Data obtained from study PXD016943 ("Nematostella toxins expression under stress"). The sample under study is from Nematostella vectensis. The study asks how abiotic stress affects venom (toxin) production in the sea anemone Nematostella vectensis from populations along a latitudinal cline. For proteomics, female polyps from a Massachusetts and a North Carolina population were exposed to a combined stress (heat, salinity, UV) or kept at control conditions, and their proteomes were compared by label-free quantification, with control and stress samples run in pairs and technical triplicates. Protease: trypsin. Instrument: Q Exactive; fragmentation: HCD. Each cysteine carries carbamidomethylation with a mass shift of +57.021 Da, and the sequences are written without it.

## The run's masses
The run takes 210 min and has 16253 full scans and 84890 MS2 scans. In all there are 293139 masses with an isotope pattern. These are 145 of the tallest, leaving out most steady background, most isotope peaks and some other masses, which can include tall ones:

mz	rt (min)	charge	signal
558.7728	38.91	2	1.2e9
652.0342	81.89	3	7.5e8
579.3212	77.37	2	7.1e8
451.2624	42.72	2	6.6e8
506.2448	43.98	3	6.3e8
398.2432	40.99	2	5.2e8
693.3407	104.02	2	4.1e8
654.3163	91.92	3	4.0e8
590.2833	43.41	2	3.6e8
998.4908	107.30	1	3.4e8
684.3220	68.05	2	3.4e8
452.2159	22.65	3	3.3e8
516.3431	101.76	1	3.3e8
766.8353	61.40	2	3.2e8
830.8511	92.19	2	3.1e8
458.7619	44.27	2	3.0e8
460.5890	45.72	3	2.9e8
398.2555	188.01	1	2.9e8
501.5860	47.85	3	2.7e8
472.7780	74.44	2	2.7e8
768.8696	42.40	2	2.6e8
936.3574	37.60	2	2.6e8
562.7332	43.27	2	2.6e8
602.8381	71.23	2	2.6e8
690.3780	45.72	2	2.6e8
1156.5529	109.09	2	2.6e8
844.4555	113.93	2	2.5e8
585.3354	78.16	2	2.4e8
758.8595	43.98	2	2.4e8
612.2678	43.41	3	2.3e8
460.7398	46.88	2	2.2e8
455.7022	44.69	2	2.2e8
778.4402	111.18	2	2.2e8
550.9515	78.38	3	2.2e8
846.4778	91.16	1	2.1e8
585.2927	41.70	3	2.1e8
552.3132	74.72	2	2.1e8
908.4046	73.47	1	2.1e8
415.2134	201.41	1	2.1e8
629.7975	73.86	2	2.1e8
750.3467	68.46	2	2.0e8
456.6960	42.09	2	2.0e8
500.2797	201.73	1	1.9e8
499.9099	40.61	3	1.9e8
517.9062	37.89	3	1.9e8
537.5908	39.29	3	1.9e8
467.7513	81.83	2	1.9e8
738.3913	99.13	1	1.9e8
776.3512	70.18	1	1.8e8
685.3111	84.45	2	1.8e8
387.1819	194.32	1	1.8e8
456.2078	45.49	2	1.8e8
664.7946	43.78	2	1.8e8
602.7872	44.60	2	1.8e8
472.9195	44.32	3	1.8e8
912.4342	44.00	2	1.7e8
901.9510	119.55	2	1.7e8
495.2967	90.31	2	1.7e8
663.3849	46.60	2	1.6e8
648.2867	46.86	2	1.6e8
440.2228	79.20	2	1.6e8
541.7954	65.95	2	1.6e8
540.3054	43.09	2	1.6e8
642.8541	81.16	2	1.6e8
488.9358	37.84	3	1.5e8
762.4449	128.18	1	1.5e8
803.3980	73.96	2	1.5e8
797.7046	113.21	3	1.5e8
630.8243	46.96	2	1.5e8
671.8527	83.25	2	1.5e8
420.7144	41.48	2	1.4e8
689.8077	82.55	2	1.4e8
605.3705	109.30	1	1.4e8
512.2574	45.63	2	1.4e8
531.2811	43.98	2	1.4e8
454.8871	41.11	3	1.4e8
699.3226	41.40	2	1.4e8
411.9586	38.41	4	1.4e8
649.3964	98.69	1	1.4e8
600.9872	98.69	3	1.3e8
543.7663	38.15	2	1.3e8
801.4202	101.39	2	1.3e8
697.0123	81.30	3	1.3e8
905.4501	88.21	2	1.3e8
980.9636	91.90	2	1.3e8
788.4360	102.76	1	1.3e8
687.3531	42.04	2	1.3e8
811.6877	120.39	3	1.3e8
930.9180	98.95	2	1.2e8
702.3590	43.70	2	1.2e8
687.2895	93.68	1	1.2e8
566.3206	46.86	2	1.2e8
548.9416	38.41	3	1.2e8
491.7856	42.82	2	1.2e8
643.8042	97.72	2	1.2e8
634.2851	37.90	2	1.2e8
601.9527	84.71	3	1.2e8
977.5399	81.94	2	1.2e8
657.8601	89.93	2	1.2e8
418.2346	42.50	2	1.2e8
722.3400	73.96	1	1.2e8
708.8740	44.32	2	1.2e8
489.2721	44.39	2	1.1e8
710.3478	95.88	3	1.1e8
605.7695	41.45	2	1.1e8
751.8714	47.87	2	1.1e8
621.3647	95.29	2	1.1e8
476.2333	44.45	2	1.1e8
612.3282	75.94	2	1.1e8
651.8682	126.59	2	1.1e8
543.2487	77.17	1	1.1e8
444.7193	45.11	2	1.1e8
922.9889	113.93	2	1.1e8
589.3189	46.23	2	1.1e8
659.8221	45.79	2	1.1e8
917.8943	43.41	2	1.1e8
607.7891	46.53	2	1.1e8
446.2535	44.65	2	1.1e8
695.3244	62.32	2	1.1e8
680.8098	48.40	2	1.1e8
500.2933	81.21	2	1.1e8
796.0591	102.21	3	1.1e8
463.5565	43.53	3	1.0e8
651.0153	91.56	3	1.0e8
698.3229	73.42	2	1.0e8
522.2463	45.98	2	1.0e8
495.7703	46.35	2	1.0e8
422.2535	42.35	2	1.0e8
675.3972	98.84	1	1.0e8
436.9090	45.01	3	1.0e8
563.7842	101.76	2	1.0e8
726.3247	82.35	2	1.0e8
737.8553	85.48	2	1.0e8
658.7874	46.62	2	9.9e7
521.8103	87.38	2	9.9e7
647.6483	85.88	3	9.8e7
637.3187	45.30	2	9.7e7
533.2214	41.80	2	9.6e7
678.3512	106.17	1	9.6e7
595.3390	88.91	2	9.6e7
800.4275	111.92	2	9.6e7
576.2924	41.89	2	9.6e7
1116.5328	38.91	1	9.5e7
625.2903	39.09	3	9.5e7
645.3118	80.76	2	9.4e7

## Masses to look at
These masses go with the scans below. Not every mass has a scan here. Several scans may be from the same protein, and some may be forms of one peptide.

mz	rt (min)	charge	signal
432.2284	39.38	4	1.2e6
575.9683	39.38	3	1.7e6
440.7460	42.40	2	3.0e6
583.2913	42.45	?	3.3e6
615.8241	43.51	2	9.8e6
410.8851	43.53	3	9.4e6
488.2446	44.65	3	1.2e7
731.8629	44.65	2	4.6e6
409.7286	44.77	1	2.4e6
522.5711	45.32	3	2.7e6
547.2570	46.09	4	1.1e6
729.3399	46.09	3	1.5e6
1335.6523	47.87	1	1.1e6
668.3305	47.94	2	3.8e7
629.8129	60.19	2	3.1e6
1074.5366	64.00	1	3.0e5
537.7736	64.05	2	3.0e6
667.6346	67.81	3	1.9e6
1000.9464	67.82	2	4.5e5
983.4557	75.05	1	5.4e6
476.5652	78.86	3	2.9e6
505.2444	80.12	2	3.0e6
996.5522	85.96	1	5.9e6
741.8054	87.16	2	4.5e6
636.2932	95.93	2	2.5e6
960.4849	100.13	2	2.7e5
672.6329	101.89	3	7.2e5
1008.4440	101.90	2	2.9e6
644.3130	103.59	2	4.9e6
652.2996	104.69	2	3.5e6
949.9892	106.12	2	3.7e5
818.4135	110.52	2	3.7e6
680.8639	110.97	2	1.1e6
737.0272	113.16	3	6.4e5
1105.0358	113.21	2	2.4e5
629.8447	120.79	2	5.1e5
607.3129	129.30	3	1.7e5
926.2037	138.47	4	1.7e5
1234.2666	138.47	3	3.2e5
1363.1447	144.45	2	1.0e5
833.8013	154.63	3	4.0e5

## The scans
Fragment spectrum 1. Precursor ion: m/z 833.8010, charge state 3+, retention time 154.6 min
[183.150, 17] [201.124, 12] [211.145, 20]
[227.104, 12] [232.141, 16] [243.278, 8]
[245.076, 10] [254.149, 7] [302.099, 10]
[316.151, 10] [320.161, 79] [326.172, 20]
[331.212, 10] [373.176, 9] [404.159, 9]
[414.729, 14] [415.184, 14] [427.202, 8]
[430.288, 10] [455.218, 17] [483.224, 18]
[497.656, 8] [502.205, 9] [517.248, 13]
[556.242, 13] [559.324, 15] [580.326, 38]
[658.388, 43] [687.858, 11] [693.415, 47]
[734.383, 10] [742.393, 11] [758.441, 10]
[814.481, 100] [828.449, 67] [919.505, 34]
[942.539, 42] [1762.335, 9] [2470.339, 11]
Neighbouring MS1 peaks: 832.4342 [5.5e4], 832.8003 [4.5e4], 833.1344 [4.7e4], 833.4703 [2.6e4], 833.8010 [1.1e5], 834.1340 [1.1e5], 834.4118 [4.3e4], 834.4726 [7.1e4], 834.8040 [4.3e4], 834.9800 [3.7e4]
Interpretation: MIHVVLPEPLDEALQGVVEVVGR
Assignment confidence: highly likely
Peak labels: 183.150 is int(LP-CO), 211.145 is int(LP), 227.104 is int(PE), 232.141 is y2, 245.076 is int(DE), 326.172 is int(PLD), 331.212 is y3, 455.218 is int(EPLD), 559.324 is y5, 580.326 is b5, 658.388 is y6, 693.415 is b6, 814.481 is y8, 919.505 is b8, 942.539 is y9

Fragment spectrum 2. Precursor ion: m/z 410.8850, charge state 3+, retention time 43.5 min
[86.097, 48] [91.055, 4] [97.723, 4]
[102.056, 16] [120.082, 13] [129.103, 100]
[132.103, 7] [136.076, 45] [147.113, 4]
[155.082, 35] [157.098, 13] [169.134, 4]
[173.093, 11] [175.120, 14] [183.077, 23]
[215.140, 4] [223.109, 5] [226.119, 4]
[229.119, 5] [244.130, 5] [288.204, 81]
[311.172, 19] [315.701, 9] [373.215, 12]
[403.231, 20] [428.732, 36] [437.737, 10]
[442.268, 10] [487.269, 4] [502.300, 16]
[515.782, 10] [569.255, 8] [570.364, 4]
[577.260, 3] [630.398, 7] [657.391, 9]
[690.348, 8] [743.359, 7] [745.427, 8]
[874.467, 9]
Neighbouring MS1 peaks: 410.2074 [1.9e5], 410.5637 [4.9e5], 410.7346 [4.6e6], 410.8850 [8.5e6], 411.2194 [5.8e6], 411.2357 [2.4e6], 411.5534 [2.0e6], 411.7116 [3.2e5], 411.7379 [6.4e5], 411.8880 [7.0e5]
Interpretation: EAGVEDKVDLR
Assignment confidence: almost certain
Peak labels: 86.097 is immonium L/I, 102.056 is a1, 129.103 is int(GV-CO), 157.098 is int(GV), 173.093 is a2, 175.120 is y1, 183.077 is b2-H2O, 229.119 is int(VE), 244.130 is int(DK), 288.204 is y2, 315.701 is y5²⁺, 373.215 is y6²⁺, 403.231 is y3, 428.732 is y7-H2O²⁺, 437.737 is y7²⁺, 487.269 is y8²⁺, 502.300 is y4, 515.782 is y9²⁺, 630.398 is y5, 745.427 is y6, 874.467 is y7

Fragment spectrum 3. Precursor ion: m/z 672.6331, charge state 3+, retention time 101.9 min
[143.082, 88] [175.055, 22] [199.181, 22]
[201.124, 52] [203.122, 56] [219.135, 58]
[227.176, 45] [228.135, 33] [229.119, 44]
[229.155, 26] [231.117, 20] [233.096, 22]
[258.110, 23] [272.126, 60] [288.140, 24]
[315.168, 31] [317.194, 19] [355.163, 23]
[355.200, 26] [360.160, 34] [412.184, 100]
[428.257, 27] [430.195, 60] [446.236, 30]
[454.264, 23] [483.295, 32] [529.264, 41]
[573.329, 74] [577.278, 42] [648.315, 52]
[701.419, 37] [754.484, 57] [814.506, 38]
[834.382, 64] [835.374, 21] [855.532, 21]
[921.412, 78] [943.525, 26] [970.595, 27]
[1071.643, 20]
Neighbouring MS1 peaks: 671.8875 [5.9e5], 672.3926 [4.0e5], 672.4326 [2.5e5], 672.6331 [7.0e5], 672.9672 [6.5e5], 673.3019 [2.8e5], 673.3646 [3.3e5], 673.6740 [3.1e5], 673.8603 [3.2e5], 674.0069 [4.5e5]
Interpretation: MVSDEYEQLSGEAMEAAR
Assignment confidence: highly likely
Peak labels: 203.122 is a2, 231.117 is b2, 258.110 is int(GEA), 272.126 is int(EAA), 317.194 is y3, 446.236 is y4, 577.278 is y5, 648.315 is y6, 834.382 is y8, 921.412 is y9

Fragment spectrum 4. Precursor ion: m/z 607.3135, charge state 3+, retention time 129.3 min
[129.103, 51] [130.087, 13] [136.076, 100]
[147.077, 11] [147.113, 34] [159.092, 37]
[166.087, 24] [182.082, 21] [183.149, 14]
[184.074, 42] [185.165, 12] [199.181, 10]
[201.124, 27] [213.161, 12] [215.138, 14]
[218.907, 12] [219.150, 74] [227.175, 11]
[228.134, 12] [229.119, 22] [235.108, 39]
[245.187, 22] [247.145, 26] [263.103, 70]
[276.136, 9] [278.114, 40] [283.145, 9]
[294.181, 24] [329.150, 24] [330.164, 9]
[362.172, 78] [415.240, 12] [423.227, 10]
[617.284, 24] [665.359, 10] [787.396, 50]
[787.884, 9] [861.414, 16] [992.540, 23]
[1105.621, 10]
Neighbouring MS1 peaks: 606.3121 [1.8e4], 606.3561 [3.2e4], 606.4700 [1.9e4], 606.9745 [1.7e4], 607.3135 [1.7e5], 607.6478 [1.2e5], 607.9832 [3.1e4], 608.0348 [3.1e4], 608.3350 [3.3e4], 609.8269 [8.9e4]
Interpretation: VFDDTHLDVLLEEFK
Assignment confidence: almost certain
Peak labels: 129.103 is y1-H2O, 130.087 is y1-NH3, 147.113 is y1, 219.150 is a2, 247.145 is b2, 294.181 is y2, 362.172 is b3, 423.227 is y3, 665.359 is y5, 787.396 is y13²⁺, 992.540 is y8, 1105.621 is y9

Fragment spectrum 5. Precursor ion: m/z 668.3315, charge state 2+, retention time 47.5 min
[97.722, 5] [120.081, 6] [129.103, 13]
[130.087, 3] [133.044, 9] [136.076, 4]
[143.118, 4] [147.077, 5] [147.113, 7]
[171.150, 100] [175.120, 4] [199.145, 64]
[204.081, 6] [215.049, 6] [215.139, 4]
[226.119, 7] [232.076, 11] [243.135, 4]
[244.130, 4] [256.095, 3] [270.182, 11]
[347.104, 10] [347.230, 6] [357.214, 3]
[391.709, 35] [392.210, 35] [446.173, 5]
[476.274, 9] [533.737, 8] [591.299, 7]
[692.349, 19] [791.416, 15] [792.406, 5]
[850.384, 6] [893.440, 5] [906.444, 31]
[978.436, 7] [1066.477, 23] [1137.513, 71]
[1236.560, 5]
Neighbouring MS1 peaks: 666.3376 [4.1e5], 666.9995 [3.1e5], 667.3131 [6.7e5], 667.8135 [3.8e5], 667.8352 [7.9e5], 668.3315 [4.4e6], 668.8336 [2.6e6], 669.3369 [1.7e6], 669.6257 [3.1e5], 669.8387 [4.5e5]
Interpretation: VVACDVTDESLK
Assignment confidence: almost certain
Peak labels: 129.103 is y1-H2O, 130.087 is y1-NH3, 133.044 is immonium C(cam), 147.113 is y1, 171.150 is a2, 199.145 is b2, 204.081 is int(AC-CO), 232.076 is int(AC), 270.182 is b3, 347.104 is int(ACD), 347.230 is y3, 446.173 is int(VACD), 476.274 is y4, 533.737 is y9²⁺, 591.299 is y5, 692.349 is y6, 791.416 is y7, 906.444 is y8, 1066.477 is y9, 1137.513 is y10

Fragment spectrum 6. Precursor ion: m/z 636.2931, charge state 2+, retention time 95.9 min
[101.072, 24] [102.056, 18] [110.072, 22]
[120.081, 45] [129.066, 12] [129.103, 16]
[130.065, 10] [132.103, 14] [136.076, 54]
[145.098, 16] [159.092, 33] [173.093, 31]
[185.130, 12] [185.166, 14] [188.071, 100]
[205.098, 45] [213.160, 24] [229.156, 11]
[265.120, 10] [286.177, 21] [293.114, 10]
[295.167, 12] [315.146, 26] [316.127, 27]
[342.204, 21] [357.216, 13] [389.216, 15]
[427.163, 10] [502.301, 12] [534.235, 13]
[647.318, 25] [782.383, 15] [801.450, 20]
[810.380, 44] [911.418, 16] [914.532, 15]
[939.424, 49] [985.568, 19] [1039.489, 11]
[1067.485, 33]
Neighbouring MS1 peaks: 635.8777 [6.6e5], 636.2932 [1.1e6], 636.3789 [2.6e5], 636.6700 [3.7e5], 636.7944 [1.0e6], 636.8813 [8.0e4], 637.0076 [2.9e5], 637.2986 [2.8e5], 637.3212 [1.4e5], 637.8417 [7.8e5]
Interpretation: FDRDIYEQW
Assignment confidence: almost certain
Peak labels: 101.072 is immonium Q, 102.056 is immonium E, 120.081 is immonium F, 136.076 is immonium Y, 159.092 is immonium W, 205.098 is y1, 315.146 is y2-H2O, 316.127 is y2-NH3, 534.235 is b4, 647.318 is b5, 782.383 is a6, 810.380 is b6, 939.424 is b7, 1039.489 is a8, 1067.485 is b8

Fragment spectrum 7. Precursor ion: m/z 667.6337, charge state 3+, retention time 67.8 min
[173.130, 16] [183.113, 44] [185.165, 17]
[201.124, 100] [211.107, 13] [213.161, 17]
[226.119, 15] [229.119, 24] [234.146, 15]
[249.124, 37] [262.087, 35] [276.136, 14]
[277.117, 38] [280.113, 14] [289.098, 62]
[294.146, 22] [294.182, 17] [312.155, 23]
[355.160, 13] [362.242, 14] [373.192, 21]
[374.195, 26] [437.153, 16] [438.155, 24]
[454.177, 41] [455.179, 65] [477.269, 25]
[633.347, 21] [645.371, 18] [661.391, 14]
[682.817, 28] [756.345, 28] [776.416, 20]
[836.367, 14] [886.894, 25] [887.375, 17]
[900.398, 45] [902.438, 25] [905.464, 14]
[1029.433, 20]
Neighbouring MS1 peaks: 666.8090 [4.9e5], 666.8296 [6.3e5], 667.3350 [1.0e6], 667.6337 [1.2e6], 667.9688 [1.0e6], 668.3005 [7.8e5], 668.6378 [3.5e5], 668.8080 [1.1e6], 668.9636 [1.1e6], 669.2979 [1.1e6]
Interpretation: EVTCFTNDEEDAIDKSK
Assignment confidence: almost certain
Peak labels: 201.124 is a2, 211.107 is b2-H2O, 229.119 is b2, 234.146 is y2, 312.155 is b3-H2O, 362.242 is y3, 477.269 is y4, 661.391 is y6, 682.817 is y12²⁺, 756.345 is y13²⁺, 776.416 is y7, 836.367 is y14²⁺, 886.894 is y15²⁺, 905.464 is y8

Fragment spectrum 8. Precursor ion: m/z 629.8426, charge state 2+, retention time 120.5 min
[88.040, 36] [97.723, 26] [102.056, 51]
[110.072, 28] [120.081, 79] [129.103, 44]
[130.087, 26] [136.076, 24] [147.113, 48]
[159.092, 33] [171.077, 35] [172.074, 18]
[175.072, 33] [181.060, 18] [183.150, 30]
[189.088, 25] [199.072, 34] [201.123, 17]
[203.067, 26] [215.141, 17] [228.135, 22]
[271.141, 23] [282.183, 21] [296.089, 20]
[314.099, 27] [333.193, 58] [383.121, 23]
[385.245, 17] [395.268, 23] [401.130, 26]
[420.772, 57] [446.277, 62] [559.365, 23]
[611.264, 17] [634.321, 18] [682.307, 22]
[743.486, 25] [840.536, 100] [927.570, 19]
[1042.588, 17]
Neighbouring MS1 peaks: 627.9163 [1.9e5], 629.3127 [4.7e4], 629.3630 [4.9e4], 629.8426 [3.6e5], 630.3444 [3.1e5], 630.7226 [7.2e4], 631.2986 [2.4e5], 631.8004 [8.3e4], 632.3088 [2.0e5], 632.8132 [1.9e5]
Interpretation: ESDSPLAILWK
Assignment confidence: almost certain
Peak labels: 88.040 is immonium D, 102.056 is a1, 129.103 is y1-H2O, 130.087 is y1-NH3, 147.113 is y1, 159.092 is immonium W, 175.072 is int(SD-CO), 189.088 is a2, 199.072 is b2-H2O, 203.067 is int(SD), 282.183 is int(PLA), 314.099 is b3-H2O, 333.193 is y2, 395.268 is int(PLAI), 401.130 is b4-H2O, 420.772 is y7²⁺, 446.277 is y3, 559.365 is y4, 611.264 is b6-H2O, 682.307 is b7-H2O, 743.486 is y6, 840.536 is y7, 927.570 is y8, 1042.588 is y9

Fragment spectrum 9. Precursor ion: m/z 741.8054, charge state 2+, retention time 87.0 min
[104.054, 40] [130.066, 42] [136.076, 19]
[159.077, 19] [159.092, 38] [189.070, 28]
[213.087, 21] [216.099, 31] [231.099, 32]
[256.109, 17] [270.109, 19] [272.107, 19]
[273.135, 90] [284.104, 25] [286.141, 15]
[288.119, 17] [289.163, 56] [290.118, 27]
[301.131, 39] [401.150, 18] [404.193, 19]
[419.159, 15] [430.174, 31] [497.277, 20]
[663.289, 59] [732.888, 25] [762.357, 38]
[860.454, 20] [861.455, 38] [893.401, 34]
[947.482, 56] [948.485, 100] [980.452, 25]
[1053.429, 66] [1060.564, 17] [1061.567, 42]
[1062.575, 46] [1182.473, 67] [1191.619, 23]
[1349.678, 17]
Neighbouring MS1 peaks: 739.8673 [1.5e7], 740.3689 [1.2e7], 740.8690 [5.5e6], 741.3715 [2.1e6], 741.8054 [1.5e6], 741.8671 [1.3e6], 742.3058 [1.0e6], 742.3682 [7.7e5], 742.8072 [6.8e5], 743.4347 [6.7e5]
Interpretation: NWECMVCVDNR
Assignment confidence: almost certain
Peak labels: 104.054 is immonium M, 159.092 is immonium W, 273.135 is a2, 284.104 is b2-NH3, 289.163 is y2, 301.131 is b2, 404.193 is y3, 430.174 is b3, 663.289 is y5, 762.357 is y6, 893.401 is y7, 1053.429 is y8, 1182.473 is y9

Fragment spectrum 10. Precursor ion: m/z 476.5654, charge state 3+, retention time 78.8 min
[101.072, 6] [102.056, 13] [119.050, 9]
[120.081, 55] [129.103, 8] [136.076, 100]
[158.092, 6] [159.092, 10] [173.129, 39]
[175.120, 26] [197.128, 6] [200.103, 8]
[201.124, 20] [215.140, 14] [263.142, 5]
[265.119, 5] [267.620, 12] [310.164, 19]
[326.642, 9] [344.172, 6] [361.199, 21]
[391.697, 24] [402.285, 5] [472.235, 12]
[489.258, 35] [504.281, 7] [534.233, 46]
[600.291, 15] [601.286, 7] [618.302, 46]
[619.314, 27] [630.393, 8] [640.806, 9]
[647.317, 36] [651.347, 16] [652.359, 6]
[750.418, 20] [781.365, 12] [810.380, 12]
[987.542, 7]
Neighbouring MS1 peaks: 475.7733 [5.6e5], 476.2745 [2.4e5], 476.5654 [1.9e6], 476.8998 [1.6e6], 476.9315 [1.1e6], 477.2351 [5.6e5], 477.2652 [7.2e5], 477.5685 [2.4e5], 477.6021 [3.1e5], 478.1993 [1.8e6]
Compared with scan 6, this peptide measures about 156.10 Da heavier. The peaks in common include scan 6's b4, b5 and b6. Moved by the same mass: that scan's y1 to 361.199 (y2 here).
Interpretation: FDRDIYEQWR
Assignment confidence: almost certain
Peak labels: 101.072 is immonium Q, 102.056 is immonium E, 120.081 is immonium F, 136.076 is immonium Y, 158.092 is y1-NH3, 159.092 is immonium W, 175.120 is y1, 267.620 is b4²⁺, 344.172 is y2-NH3, 361.199 is y2, 472.235 is y3-NH3, 489.258 is y3, 534.233 is b4, 600.291 is y4-H2O, 618.302 is y4, 640.806 is y9²⁺, 647.317 is b5, 781.365 is y5, 810.380 is b6

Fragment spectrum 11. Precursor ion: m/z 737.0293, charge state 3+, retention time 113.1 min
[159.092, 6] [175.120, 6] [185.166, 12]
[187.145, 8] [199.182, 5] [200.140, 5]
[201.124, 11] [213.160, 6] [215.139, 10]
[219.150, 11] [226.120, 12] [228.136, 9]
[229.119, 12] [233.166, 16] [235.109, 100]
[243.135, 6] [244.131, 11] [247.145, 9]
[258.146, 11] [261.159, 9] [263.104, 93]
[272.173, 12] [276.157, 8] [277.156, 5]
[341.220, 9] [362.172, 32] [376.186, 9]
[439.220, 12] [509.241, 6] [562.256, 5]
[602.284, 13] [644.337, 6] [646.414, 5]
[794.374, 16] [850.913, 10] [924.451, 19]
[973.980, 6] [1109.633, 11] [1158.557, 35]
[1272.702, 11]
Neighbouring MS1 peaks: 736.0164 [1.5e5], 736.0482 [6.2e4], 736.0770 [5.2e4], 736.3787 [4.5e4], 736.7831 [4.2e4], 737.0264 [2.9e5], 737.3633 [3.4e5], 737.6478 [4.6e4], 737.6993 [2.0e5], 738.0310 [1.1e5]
Interpretation: DFVFIDADKPSQMIYYEK
Assignment confidence: highly likely
Peak labels: 201.124 is int(ID-CO), 219.150 is int(FV-CO), 229.119 is int(ID), 233.166 is int(FI-CO), 235.109 is a2, 244.131 is int(DK), 247.145 is int(FV), 258.146 is y2-H2O, 261.159 is int(FI), 263.104 is b2, 276.157 is y2, 277.156 is int(IY), 362.172 is b3, 376.186 is int(FID), 439.220 is y3, 509.241 is b4, 602.284 is y4, 794.374 is y13²⁺, 850.913 is y14²⁺, 924.451 is y15²⁺, 973.980 is y16²⁺, 1158.557 is y9

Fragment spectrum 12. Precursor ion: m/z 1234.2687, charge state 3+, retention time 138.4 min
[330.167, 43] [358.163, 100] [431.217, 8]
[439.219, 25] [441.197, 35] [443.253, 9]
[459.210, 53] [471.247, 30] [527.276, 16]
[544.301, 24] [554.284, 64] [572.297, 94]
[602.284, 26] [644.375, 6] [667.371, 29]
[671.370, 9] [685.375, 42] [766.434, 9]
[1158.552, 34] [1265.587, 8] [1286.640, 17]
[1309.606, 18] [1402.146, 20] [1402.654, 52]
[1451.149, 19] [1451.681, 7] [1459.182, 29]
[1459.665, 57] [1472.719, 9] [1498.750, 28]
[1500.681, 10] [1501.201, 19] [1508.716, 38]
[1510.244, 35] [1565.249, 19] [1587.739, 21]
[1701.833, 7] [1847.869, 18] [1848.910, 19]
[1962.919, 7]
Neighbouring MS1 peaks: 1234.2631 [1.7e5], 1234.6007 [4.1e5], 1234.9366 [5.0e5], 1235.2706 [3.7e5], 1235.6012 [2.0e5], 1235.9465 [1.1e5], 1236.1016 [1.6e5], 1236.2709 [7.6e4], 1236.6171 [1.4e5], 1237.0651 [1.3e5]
Relative to scan 11, this peptide measures about 1491.72 Da heavier. Shared peaks include scan 11's y3, y4 and y9.
Interpretation: TLDELIVNGESGTYDFVFIDADKPSQMIYYEK
Assignment confidence: highly likely
Peak labels: 330.167 is b3, 358.163 is int(LDE), 431.217 is a4, 439.219 is y3, 441.197 is b4-H2O, 459.210 is b4, 471.247 is int(LDEL), 544.301 is a5, 554.284 is b5-H2O, 572.297 is b5, 602.284 is y4, 667.371 is b6-H2O, 685.375 is b6, 766.434 is b7-H2O, 1158.552 is y9, 1265.587 is y21²⁺, 1286.640 is y10, 1402.146 is y24²⁺, 1402.654 is y24²⁺ M+1, 1459.182 is y25²⁺, 1472.719 is y12, 1508.716 is y26²⁺, 1565.249 is y27²⁺, 1587.739 is y13, 1847.869 is y15

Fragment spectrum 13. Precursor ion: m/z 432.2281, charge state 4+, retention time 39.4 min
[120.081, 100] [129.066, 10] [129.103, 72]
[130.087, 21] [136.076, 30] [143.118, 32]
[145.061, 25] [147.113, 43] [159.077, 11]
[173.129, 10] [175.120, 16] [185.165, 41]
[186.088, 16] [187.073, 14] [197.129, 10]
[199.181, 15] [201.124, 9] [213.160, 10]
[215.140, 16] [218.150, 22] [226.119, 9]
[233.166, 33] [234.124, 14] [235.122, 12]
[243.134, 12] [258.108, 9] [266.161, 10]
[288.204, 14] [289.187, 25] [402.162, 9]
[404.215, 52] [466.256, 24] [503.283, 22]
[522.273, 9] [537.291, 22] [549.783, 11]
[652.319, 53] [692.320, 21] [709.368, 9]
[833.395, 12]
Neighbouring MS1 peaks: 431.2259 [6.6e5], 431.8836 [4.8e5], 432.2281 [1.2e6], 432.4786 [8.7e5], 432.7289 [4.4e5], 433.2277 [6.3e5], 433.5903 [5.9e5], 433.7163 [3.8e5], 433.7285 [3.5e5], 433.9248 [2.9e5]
Interpretation: SGQEIIHKGDSAVDAAK
Assignment confidence: almost certain
Peak labels: 129.103 is y1-H2O, 130.087 is y1-NH3, 145.061 is b2, 147.113 is y1, 201.124 is y2-NH3, 218.150 is y2, 258.108 is int(DAA), 289.187 is y3, 402.162 is b4, 404.215 is y4, 503.283 is y5, 549.783 is y11²⁺, 833.395 is y9

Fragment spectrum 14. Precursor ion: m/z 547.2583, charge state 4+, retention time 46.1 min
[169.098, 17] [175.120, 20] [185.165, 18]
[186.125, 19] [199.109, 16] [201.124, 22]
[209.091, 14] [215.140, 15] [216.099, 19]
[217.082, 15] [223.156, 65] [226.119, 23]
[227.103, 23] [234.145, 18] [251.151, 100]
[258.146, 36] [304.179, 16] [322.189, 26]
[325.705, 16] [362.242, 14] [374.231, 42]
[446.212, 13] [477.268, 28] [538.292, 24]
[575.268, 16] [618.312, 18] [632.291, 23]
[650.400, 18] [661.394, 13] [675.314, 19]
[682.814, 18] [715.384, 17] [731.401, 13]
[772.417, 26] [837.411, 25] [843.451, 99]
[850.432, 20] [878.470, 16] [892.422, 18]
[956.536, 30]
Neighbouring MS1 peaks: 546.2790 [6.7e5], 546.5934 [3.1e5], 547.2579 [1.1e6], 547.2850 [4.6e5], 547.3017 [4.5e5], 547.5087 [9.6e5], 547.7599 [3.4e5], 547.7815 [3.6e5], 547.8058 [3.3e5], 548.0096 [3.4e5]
Relative to scan 7, the neutral mass is about 185.12 Da heavier. The peaks in common include that scan's y2, y3, y4, y6 and y12²⁺.
Interpretation: GKEVTCFTNDEEDAIDKSK
Assignment confidence: almost certain
Peak labels: 169.098 is b2-NH3, 186.125 is b2, 199.109 is b4-NH3²⁺, 234.145 is y2, 258.146 is b5²⁺, 362.242 is y3, 477.268 is y4, 575.268 is y10²⁺, 632.291 is y11²⁺, 661.394 is y6, 675.314 is b6, 682.814 is y12²⁺

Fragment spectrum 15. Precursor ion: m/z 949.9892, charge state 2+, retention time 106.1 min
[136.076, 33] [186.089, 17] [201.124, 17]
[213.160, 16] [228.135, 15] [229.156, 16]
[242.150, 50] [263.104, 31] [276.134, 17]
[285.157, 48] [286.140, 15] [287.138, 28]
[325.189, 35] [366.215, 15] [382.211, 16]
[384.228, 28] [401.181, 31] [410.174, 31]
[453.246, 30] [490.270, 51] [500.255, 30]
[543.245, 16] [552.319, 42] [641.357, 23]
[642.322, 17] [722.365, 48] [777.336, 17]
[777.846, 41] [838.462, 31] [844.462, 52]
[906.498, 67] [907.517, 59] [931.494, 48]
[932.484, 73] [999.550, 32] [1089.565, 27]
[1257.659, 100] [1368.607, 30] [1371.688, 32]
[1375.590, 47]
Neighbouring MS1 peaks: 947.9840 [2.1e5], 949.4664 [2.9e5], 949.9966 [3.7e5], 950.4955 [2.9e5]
Interpretation: [Carbamyl]-VVTGQNPASASPMGEAIVK
Assignment confidence: less likely
Peak labels: 229.156 is y2-NH3, 242.150 is b2, 287.138 is int(TGQ), 325.189 is b3-H2O, 382.211 is b4-H2O, 401.181 is int(TGQN), 642.322 is b6, 844.462 is y8, 931.494 is y9, 1089.565 is y11, 1257.659 is y13, 1371.688 is y14

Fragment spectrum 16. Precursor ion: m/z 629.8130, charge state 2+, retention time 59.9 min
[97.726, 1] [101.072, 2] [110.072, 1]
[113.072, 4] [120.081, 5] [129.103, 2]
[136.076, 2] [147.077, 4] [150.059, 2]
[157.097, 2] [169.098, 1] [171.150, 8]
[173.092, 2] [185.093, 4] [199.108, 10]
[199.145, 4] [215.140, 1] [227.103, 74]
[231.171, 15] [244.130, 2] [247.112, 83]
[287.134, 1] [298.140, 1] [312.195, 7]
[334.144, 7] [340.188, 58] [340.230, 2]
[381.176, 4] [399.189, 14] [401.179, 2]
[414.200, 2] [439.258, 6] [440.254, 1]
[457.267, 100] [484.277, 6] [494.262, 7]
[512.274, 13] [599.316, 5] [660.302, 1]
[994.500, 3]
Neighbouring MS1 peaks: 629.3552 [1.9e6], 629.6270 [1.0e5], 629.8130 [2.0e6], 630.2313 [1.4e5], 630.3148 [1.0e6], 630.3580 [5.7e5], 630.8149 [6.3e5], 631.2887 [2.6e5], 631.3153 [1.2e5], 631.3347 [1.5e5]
Interpretation: VVTGQNPASASPM
Assignment confidence: highly likely
Peak labels: 101.072 is immonium Q, 150.059 is y1, 171.150 is a2, 199.145 is b2, 247.112 is y2, 287.134 is int(TGQ), 334.144 is y3, 401.179 is int(TGQN), 414.200 is int(PASAS), 599.316 is b6, 660.302 is y7, 994.500 is b11-H2O

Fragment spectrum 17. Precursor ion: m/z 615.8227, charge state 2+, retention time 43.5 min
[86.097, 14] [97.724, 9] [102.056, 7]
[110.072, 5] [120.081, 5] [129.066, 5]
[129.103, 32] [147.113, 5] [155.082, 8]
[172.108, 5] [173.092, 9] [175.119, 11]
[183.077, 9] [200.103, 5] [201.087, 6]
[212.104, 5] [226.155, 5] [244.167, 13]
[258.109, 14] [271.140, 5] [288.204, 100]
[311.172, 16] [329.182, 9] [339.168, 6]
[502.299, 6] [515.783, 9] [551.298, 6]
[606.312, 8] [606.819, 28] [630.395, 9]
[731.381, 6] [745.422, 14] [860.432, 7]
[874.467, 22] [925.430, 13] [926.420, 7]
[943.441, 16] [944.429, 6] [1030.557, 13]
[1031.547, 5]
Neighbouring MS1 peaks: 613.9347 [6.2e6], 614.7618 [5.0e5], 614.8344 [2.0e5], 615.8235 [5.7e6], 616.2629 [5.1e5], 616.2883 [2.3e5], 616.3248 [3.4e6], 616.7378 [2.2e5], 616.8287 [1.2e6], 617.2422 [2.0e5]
The same neutral mass as scan 2, at another charge and at about the same time. Shared peaks include that scan's y1, y2, y4, y5, y6, y7 and y9²⁺.
Interpretation: EAGVEDKVDLR
Assignment confidence: almost certain
Peak labels: 86.097 is immonium L/I, 102.056 is a1, 129.066 is int(AG), 173.092 is a2, 175.119 is y1, 183.077 is b2-H2O, 201.087 is b2, 258.109 is b3, 288.204 is y2, 339.168 is b4-H2O, 502.299 is y4, 515.783 is y9²⁺, 551.298 is y10²⁺, 606.819 is prec-H2O²⁺, 630.395 is y5, 745.422 is y6, 874.467 is y7, 925.430 is b9-H2O, 926.420 is b9-NH3, 943.441 is b9, 1030.557 is y9

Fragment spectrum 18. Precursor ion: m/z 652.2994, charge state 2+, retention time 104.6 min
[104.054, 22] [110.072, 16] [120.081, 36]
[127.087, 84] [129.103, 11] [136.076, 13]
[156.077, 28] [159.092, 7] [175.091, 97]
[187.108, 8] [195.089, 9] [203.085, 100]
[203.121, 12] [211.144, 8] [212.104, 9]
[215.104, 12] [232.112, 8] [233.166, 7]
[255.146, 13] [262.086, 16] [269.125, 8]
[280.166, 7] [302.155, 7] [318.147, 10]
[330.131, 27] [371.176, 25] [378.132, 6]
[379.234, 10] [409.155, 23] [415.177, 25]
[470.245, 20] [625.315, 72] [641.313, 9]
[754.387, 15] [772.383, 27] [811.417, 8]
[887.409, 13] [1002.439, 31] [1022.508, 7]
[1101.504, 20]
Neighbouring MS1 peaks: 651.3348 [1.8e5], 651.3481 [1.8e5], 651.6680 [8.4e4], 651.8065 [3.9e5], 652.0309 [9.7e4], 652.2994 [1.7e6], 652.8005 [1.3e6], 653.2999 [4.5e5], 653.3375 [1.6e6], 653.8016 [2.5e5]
Interpretation: AMVDDFPLCVH
Assignment confidence: almost certain
Peak labels: 104.054 is immonium M, 110.072 is immonium H, 120.081 is immonium F, 156.077 is y1, 175.091 is a2, 187.108 is int(VD-CO), 203.085 is b2, 211.144 is int(PL), 215.104 is int(VD), 255.146 is y2, 302.155 is b3, 330.131 is int(VDD), 371.176 is int(PLC), 378.132 is int(DDF), 415.177 is y3, 470.245 is int(PLCV), 625.315 is y5, 772.383 is y6, 887.409 is y7, 1002.439 is y8, 1101.504 is y9

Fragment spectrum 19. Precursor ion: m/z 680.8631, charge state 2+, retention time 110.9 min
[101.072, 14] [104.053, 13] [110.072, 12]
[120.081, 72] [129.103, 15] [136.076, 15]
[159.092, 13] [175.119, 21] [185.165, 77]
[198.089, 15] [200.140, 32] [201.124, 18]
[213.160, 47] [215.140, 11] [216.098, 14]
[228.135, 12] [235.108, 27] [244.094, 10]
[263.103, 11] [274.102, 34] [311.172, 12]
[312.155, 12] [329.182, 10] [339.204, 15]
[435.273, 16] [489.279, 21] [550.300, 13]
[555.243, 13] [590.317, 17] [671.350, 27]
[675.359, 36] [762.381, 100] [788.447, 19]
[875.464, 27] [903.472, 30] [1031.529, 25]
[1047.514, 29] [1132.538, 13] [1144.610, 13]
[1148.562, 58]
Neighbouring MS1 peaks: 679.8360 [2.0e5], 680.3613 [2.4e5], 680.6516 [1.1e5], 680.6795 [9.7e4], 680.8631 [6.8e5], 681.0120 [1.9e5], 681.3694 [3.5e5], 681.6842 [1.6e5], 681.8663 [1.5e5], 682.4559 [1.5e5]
Interpretation: VLTGDLPDDFLR
Assignment confidence: almost certain
Peak labels: 120.081 is immonium F, 175.119 is y1, 185.165 is a2, 213.160 is b2, 215.140 is int(LT), 235.108 is int(DF-CO), 263.103 is int(DF), 274.102 is int(TGD), 435.273 is y3, 550.300 is y4, 762.381 is y6, 875.464 is y7, 1047.514 is y9, 1148.562 is y10

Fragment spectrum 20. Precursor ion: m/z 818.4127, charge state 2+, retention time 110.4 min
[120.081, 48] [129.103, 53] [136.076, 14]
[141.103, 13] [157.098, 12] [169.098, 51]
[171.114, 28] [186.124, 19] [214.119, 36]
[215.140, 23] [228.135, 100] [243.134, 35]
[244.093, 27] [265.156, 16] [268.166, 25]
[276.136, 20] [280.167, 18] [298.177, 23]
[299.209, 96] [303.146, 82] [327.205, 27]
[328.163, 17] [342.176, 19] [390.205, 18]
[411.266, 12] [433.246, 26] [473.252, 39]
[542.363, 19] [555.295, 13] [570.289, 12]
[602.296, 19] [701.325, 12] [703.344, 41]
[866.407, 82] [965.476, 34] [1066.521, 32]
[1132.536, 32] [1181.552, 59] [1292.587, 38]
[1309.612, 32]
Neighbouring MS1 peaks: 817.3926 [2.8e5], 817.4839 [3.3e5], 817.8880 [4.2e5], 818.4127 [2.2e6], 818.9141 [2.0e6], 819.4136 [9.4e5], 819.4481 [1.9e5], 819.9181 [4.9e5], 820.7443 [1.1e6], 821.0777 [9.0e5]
Interpretation: no confident match

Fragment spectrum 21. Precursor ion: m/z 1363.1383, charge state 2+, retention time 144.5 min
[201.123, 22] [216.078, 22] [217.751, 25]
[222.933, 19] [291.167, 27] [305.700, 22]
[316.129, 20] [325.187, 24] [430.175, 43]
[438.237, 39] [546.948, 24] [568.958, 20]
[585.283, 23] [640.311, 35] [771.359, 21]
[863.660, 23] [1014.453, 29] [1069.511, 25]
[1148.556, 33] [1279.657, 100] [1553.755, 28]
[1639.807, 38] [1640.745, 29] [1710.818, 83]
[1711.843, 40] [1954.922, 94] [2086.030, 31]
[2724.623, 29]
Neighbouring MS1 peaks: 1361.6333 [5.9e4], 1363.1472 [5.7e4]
Interpretation: no reliable match

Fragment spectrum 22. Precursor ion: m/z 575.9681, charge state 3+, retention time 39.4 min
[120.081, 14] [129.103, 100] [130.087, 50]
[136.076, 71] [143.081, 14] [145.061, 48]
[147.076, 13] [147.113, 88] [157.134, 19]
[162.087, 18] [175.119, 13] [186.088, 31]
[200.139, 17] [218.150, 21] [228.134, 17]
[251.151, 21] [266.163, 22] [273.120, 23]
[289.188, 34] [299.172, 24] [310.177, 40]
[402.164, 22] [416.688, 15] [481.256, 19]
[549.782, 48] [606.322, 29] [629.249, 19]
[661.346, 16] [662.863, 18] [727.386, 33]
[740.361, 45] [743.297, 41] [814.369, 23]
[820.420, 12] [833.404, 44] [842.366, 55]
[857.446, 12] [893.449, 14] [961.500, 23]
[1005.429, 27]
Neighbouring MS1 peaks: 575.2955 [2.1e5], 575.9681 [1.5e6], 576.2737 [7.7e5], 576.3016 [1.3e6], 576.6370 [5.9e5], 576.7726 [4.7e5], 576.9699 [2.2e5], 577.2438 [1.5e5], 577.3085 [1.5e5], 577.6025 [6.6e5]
The same neutral mass as scan 13, at another charge and at about the same time. Recurring here: scan 13's b2, b4, y1, y2, y3, y9 and y11²⁺.
Interpretation: SGQEIIHKGDSAVDAAK
Assignment confidence: almost certain
Peak labels: 129.103 is y1-H2O, 130.087 is y1-NH3, 143.081 is int(AA), 145.061 is b2, 147.113 is y1, 186.088 is int(GQ), 200.139 is y2-H2O, 218.150 is y2, 251.151 is int(IH), 266.163 is int(HK), 273.120 is b3, 289.188 is y3, 402.164 is b4, 481.256 is y10²⁺, 549.782 is y11²⁺, 606.322 is y12²⁺, 661.346 is y7, 662.863 is y13²⁺, 727.386 is y14²⁺, 833.404 is y9, 961.500 is y10

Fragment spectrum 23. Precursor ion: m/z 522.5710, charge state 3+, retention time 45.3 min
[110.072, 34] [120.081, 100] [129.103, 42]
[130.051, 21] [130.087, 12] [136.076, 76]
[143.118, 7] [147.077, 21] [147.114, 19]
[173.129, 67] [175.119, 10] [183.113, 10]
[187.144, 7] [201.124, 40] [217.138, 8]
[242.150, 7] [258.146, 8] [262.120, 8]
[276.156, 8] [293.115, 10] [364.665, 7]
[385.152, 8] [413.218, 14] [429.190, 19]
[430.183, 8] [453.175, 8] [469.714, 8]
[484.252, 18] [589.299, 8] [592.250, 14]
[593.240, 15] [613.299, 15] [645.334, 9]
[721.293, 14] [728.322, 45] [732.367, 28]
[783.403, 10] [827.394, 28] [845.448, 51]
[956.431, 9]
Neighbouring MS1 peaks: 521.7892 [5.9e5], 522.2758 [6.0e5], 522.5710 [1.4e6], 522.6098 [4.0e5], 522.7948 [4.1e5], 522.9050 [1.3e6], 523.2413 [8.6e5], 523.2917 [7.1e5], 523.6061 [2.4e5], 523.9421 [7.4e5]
Interpretation: QGFNYEVDEAHEK
Assignment confidence: almost certain
Peak labels: 110.072 is immonium H, 120.081 is immonium F, 129.103 is y1-H2O, 130.087 is y1-NH3, 136.076 is immonium Y, 147.114 is y1, 258.146 is y2-H2O, 262.120 is int(FN), 276.156 is y2, 293.115 is int(YE), 364.665 is y6²⁺, 413.218 is y3, 429.190 is b4-H2O, 453.175 is int(DEAH), 469.714 is y8-H2O²⁺, 484.252 is y4, 592.250 is b5-H2O, 593.240 is b5-NH3, 613.299 is y5, 721.293 is b6-H2O, 728.322 is y6, 827.394 is y7, 956.431 is y8

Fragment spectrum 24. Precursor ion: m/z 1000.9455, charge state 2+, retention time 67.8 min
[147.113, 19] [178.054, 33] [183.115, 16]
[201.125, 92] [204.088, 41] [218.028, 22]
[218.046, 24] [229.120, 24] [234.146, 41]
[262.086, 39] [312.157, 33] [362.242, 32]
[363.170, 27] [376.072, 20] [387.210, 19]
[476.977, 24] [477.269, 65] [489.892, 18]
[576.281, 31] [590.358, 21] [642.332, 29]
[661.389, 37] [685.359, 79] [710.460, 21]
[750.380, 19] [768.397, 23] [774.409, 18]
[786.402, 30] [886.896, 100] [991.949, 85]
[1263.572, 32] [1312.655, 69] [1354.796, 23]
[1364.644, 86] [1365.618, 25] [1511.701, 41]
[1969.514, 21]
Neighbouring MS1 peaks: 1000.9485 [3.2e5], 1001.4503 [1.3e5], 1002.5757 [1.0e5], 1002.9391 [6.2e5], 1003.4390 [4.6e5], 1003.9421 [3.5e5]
Same neutral mass as scan 7, at another charge and at about the same time. Recurring here: that scan's b2, y2, y3, y4, y6 and y15²⁺.
Interpretation: EVTCFTNDEEDAIDKSK
Assignment confidence: almost certain
Peak labels: 147.113 is y1, 201.125 is a2, 229.120 is b2, 234.146 is y2, 262.086 is int(TC), 312.157 is b3-H2O, 362.242 is y3, 363.170 is int(FTN), 477.269 is y4, 590.358 is y5, 661.389 is y6, 886.896 is y15²⁺, 991.949 is prec-H2O²⁺, 1263.572 is y11, 1364.644 is y12, 1511.701 is y13

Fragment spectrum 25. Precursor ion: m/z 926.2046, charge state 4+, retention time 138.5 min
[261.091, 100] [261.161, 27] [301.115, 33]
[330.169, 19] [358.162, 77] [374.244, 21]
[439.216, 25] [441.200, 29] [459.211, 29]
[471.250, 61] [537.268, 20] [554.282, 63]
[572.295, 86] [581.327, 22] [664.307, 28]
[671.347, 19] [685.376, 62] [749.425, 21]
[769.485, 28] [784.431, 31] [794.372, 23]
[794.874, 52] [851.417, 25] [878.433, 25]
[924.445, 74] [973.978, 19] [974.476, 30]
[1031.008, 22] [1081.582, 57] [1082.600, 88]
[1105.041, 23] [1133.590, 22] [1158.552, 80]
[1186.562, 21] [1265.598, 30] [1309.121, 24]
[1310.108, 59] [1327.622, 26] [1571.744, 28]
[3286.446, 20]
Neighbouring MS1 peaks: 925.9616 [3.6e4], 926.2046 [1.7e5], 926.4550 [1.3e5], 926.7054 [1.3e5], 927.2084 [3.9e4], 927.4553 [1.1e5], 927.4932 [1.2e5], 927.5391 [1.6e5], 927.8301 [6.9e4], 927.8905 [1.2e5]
Interpretation: TLDELIVNGESGTYDFVFIDADKPSQMIYYEK picked at isotope +1
Assignment confidence: more likely than not
Competing matches: TLDELIVN[Deamidated]GESGTYDFVFIDADKPSQMIYYEK, less likely
The extra dalton could be deamidation or an isotope peak.
Peak labels, assuming the first: 261.161 is int(FI), 301.115 is int(NGE), 330.169 is b3, 358.162 is int(LDE), 439.216 is y3, 441.200 is b4-H2O, 459.211 is b4, 554.282 is b5-H2O, 572.295 is b5, 685.376 is b6, 784.431 is b7, 794.372 is y13²⁺, 794.874 is y13²⁺ M+1, 924.445 is y15²⁺, 973.978 is y16²⁺, 974.476 is y7, 1105.041 is y18²⁺, 1158.552 is y9, 1186.562 is y19²⁺, 1265.598 is y21²⁺, 1309.121 is y22²⁺

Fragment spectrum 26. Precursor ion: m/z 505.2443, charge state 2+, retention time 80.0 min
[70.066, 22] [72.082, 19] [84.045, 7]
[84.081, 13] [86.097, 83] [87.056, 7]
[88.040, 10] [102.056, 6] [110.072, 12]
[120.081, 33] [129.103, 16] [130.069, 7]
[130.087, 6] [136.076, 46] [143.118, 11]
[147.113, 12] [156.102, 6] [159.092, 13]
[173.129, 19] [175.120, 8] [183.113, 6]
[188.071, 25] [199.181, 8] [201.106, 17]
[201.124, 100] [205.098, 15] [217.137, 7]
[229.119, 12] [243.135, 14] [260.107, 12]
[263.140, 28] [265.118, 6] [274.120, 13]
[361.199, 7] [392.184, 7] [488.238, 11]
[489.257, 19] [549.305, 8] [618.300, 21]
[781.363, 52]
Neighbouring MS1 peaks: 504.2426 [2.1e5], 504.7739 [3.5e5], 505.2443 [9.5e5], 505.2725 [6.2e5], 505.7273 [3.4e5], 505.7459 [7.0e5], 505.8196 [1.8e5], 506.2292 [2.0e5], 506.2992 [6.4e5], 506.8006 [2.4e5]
Against scan 10, this peptide measures about 418.20 Da lighter. Recurring here: scan 10's y1, y2, y3, y4 and y5. Shifted by that mass: scan 10's b5 to 229.119 (b2 here), b6 to 392.184 (b3 here).
Interpretation: DIYEQWR
Assignment confidence: highly likely
Peak labels: 84.045 is immonium E-H2O, 86.097 is immonium L/I, 88.040 is a1, 102.056 is immonium E, 136.076 is immonium Y, 159.092 is immonium W, 175.120 is y1, 201.124 is a2, 229.119 is b2, 361.199 is y2, 392.184 is b3, 489.257 is y3, 618.300 is y4, 781.363 is y5

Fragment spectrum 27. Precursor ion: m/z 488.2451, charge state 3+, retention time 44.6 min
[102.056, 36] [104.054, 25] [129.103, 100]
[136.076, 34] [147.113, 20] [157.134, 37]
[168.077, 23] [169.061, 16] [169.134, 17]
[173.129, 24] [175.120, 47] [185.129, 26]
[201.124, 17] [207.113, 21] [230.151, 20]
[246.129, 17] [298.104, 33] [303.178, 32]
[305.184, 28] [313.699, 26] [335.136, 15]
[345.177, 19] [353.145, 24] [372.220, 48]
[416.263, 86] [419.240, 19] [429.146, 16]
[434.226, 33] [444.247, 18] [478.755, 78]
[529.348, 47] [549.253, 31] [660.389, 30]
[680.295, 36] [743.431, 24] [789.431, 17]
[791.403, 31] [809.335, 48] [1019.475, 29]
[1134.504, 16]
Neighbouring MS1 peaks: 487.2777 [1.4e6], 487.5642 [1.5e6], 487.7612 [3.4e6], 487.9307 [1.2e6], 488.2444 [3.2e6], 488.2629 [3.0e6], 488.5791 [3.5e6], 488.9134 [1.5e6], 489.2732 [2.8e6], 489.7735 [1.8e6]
Interpretation: VTKDPLEMDEGTK
Assignment confidence: almost certain
Peak labels: 102.056 is immonium E, 104.054 is immonium M, 129.103 is y1-H2O, 147.113 is y1, 173.129 is a2, 201.124 is b2, 230.151 is y2-H2O, 305.184 is y3, 345.177 is int(TKD), 434.226 is y4, 444.247 is b4, 549.253 is y5, 680.295 is y6, 809.335 is y7, 1019.475 is y9, 1134.504 is y10

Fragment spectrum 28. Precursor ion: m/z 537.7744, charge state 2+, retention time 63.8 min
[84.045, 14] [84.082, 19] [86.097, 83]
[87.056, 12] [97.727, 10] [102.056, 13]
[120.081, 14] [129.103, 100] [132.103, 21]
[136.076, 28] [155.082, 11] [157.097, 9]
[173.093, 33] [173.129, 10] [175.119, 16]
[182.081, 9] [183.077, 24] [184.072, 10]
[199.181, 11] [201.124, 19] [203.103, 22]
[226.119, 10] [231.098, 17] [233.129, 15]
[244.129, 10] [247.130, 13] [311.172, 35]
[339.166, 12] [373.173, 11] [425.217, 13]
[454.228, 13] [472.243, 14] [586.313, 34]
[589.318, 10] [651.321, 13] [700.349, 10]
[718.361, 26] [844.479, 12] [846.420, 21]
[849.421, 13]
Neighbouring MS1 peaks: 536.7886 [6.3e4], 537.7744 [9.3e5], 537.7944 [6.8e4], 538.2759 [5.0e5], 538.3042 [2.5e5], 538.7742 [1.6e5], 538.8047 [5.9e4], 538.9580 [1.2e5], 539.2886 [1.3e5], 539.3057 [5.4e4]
Against scan 17, the neutral mass is about 156.10 Da lighter. Moved by the same mass: scan 17's y2 to 132.103 (y1 here), y6 to 589.318 (y5 here), y7 to 718.361 (y6 here).
Interpretation: EAGVEDKVDL
Assignment confidence: highly likely
Peak labels: 84.045 is immonium E-H2O, 84.082 is immonium K-NH3, 86.097 is immonium L/I, 102.056 is a1, 132.103 is y1, 173.093 is a2, 183.077 is b2-H2O, 247.130 is y2, 339.166 is b4-H2O, 373.173 is int(EDK), 472.243 is int(VEDK), 589.318 is y5, 700.349 is y6-H2O, 718.361 is y6

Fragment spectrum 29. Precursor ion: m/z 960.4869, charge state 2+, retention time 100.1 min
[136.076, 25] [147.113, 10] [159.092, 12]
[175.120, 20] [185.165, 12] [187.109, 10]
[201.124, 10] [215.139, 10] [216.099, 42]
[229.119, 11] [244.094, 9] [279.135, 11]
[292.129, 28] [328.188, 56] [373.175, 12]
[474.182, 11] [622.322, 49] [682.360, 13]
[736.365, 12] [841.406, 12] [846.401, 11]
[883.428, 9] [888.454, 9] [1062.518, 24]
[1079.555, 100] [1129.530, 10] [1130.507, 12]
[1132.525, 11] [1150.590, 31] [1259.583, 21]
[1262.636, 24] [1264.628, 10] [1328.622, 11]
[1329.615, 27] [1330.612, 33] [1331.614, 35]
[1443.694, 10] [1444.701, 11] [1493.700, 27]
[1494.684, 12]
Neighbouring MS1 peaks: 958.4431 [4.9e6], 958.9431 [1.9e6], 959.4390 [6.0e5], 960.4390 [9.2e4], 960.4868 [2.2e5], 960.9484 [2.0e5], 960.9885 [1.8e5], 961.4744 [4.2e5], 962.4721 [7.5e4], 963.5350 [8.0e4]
Interpretation: VLDVNDNAPVFNPGSYAK
Assignment confidence: almost certain
Peak labels: 136.076 is immonium Y, 147.113 is y1, 185.165 is a2, 201.124 is y2-NH3, 229.119 is int(LD), 328.188 is b3, 622.322 is y6, 736.365 is y7, 841.406 is b8, 883.428 is y8, 1062.518 is y10-NH3, 1079.555 is y10, 1150.590 is y11, 1264.628 is y12, 1493.700 is y14

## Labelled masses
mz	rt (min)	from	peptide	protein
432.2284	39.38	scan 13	SGQEIIHKGDSAVDAAK	NADH dehydrogenase [ubiquinone] iron-sulfur protein 4, mitochondrial (A7SYP5)
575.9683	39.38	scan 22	SGQEIIHKGDSAVDAAK	NADH dehydrogenase [ubiquinone] iron-sulfur protein 4, mitochondrial (A7SYP5)
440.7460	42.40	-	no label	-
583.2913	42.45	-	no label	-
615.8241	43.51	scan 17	EAGVEDKVDLR	Caffeoyl-CoA O-methyltransferase (A7RZ56)
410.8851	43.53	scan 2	EAGVEDKVDLR	Caffeoyl-CoA O-methyltransferase (A7RZ56)
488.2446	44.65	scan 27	VTKDPLEMDEGTK	Caffeoyl-CoA O-methyltransferase (A7RZ56)
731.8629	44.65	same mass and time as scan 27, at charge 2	VTKDPLEMDEGTK	Caffeoyl-CoA O-methyltransferase (A7RZ56)
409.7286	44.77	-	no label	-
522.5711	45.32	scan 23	QGFNYEVDEAHEK	NADH dehydrogenase [ubiquinone] iron-sulfur protein 4, mitochondrial (A7SYP5)
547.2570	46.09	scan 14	GKEVTCFTNDEEDAIDKSK	DJ-1/PfpI domain-containing protein (A7SWG9)
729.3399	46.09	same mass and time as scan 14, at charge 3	GKEVTCFTNDEEDAIDKSK	DJ-1/PfpI domain-containing protein (A7SWG9)
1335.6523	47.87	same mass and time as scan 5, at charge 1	VVACDVTDESLK	Caffeoyl-CoA O-methyltransferase (A7RZ56)
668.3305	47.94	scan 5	VVACDVTDESLK	Caffeoyl-CoA O-methyltransferase (A7RZ56)
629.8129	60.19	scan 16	VVTGQNPASASPM	DJ-1/PfpI domain-containing protein (A7SWG9)
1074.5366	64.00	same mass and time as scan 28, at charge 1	EAGVEDKVDL	Caffeoyl-CoA O-methyltransferase (A7RZ56)
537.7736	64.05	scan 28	EAGVEDKVDL	Caffeoyl-CoA O-methyltransferase (A7RZ56)
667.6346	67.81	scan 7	EVTCFTNDEEDAIDKSK	DJ-1/PfpI domain-containing protein (A7SWG9)
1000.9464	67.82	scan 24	EVTCFTNDEEDAIDKSK	DJ-1/PfpI domain-containing protein (A7SWG9)
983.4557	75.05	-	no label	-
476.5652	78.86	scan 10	FDRDIYEQWR	60S ribosomal protein L10 (A7RJH6)
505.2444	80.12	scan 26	DIYEQWR	60S ribosomal protein L10 (A7RJH6)
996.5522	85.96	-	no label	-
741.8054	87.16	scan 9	NWECMVCVDNR	DJ-1/PfpI domain-containing protein (A7SWG9)
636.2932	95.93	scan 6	FDRDIYEQW	60S ribosomal protein L10 (A7RJH6)
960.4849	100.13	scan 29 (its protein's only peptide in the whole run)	VLDVNDNAPVFNPGSYAK	Hedgehog protein (A9UIA7) (rests on one peptide)
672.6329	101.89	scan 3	MVSDEYEQLSGEAMEAAR	60S ribosomal protein L10 (A7RJH6)
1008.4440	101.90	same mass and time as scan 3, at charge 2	MVSDEYEQLSGEAMEAAR	60S ribosomal protein L10 (A7RJH6)
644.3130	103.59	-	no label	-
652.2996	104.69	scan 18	AMVDDFPLCVH	60S ribosomal protein L10 (A7RJH6)
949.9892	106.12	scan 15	[Carbamyl]-VVTGQNPASASPMGEAIVK (only a guess)	DJ-1/PfpI domain-containing protein (A7SWG9), if the peptide is right
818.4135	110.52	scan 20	no label	-
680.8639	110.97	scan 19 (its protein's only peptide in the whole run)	VLTGDLPDDFLR	C2 domain-containing protein (A7T4P5) (rests on one peptide)
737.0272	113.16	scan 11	DFVFIDADKPSQMIYYEK	Caffeoyl-CoA O-methyltransferase (A7RZ56)
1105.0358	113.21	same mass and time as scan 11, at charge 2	DFVFIDADKPSQMIYYEK	Caffeoyl-CoA O-methyltransferase (A7RZ56)
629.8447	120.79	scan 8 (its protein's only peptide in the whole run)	ESDSPLAILWK	EXPERA domain-containing protein (A7SVP9) (rests on one peptide)
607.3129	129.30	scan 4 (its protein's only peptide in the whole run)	VFDDTHLDVLLEEFK	Uncharacterized protein (A7RIF4) (rests on one peptide)
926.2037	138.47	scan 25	TLDELIVNGESGTYDFVFIDADKPSQMIYYEK picked at isotope +1 (uncertain)	Caffeoyl-CoA O-methyltransferase (A7RZ56)
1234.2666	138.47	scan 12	TLDELIVNGESGTYDFVFIDADKPSQMIYYEK	Caffeoyl-CoA O-methyltransferase (A7RZ56)
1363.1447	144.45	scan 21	no label	-
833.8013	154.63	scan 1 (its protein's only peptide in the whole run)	MIHVVLPEPLDEALQGVVEVVGR	Replication protein A 14 kDa subunit (A7RHZ6) (rests on one peptide)

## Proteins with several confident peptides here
- Scans 2, 5, 11, 12, 17, 25, 27 and 28: 6 peptides of Caffeoyl-CoA O-methyltransferase (NEMVEDRAFT_v1g25565, A7RZ56). These scans cover residues 22-33, 43-53, 60-91 and 113-125 of its 156 residues.
- Scans 3, 6, 10, 18 and 26: 5 peptides of 60S ribosomal protein L10 (NEMVEDRAFT_v1g178746, A7RJH6). These scans cover residues 41-69 and 176-185 of its 214 residues.
- Scans 7, 9, 14, 16 and 24: 4 peptides of DJ-1/PfpI domain-containing protein (NEMVEDRAFT_v1g231045, A7SWG9). These scans cover residues 147-165 and 187-210 of its 222 residues. Scan 15 may belong here too.
- Scans 13, 22 and 23: 2 peptides of NADH dehydrogenase [ubiquinone] iron-sulfur protein 4, mitochondrial (NEMVEDRAFT_v1g236104, A7SYP5). These scans cover residues 31-47 and 134-146 of its 168 residues.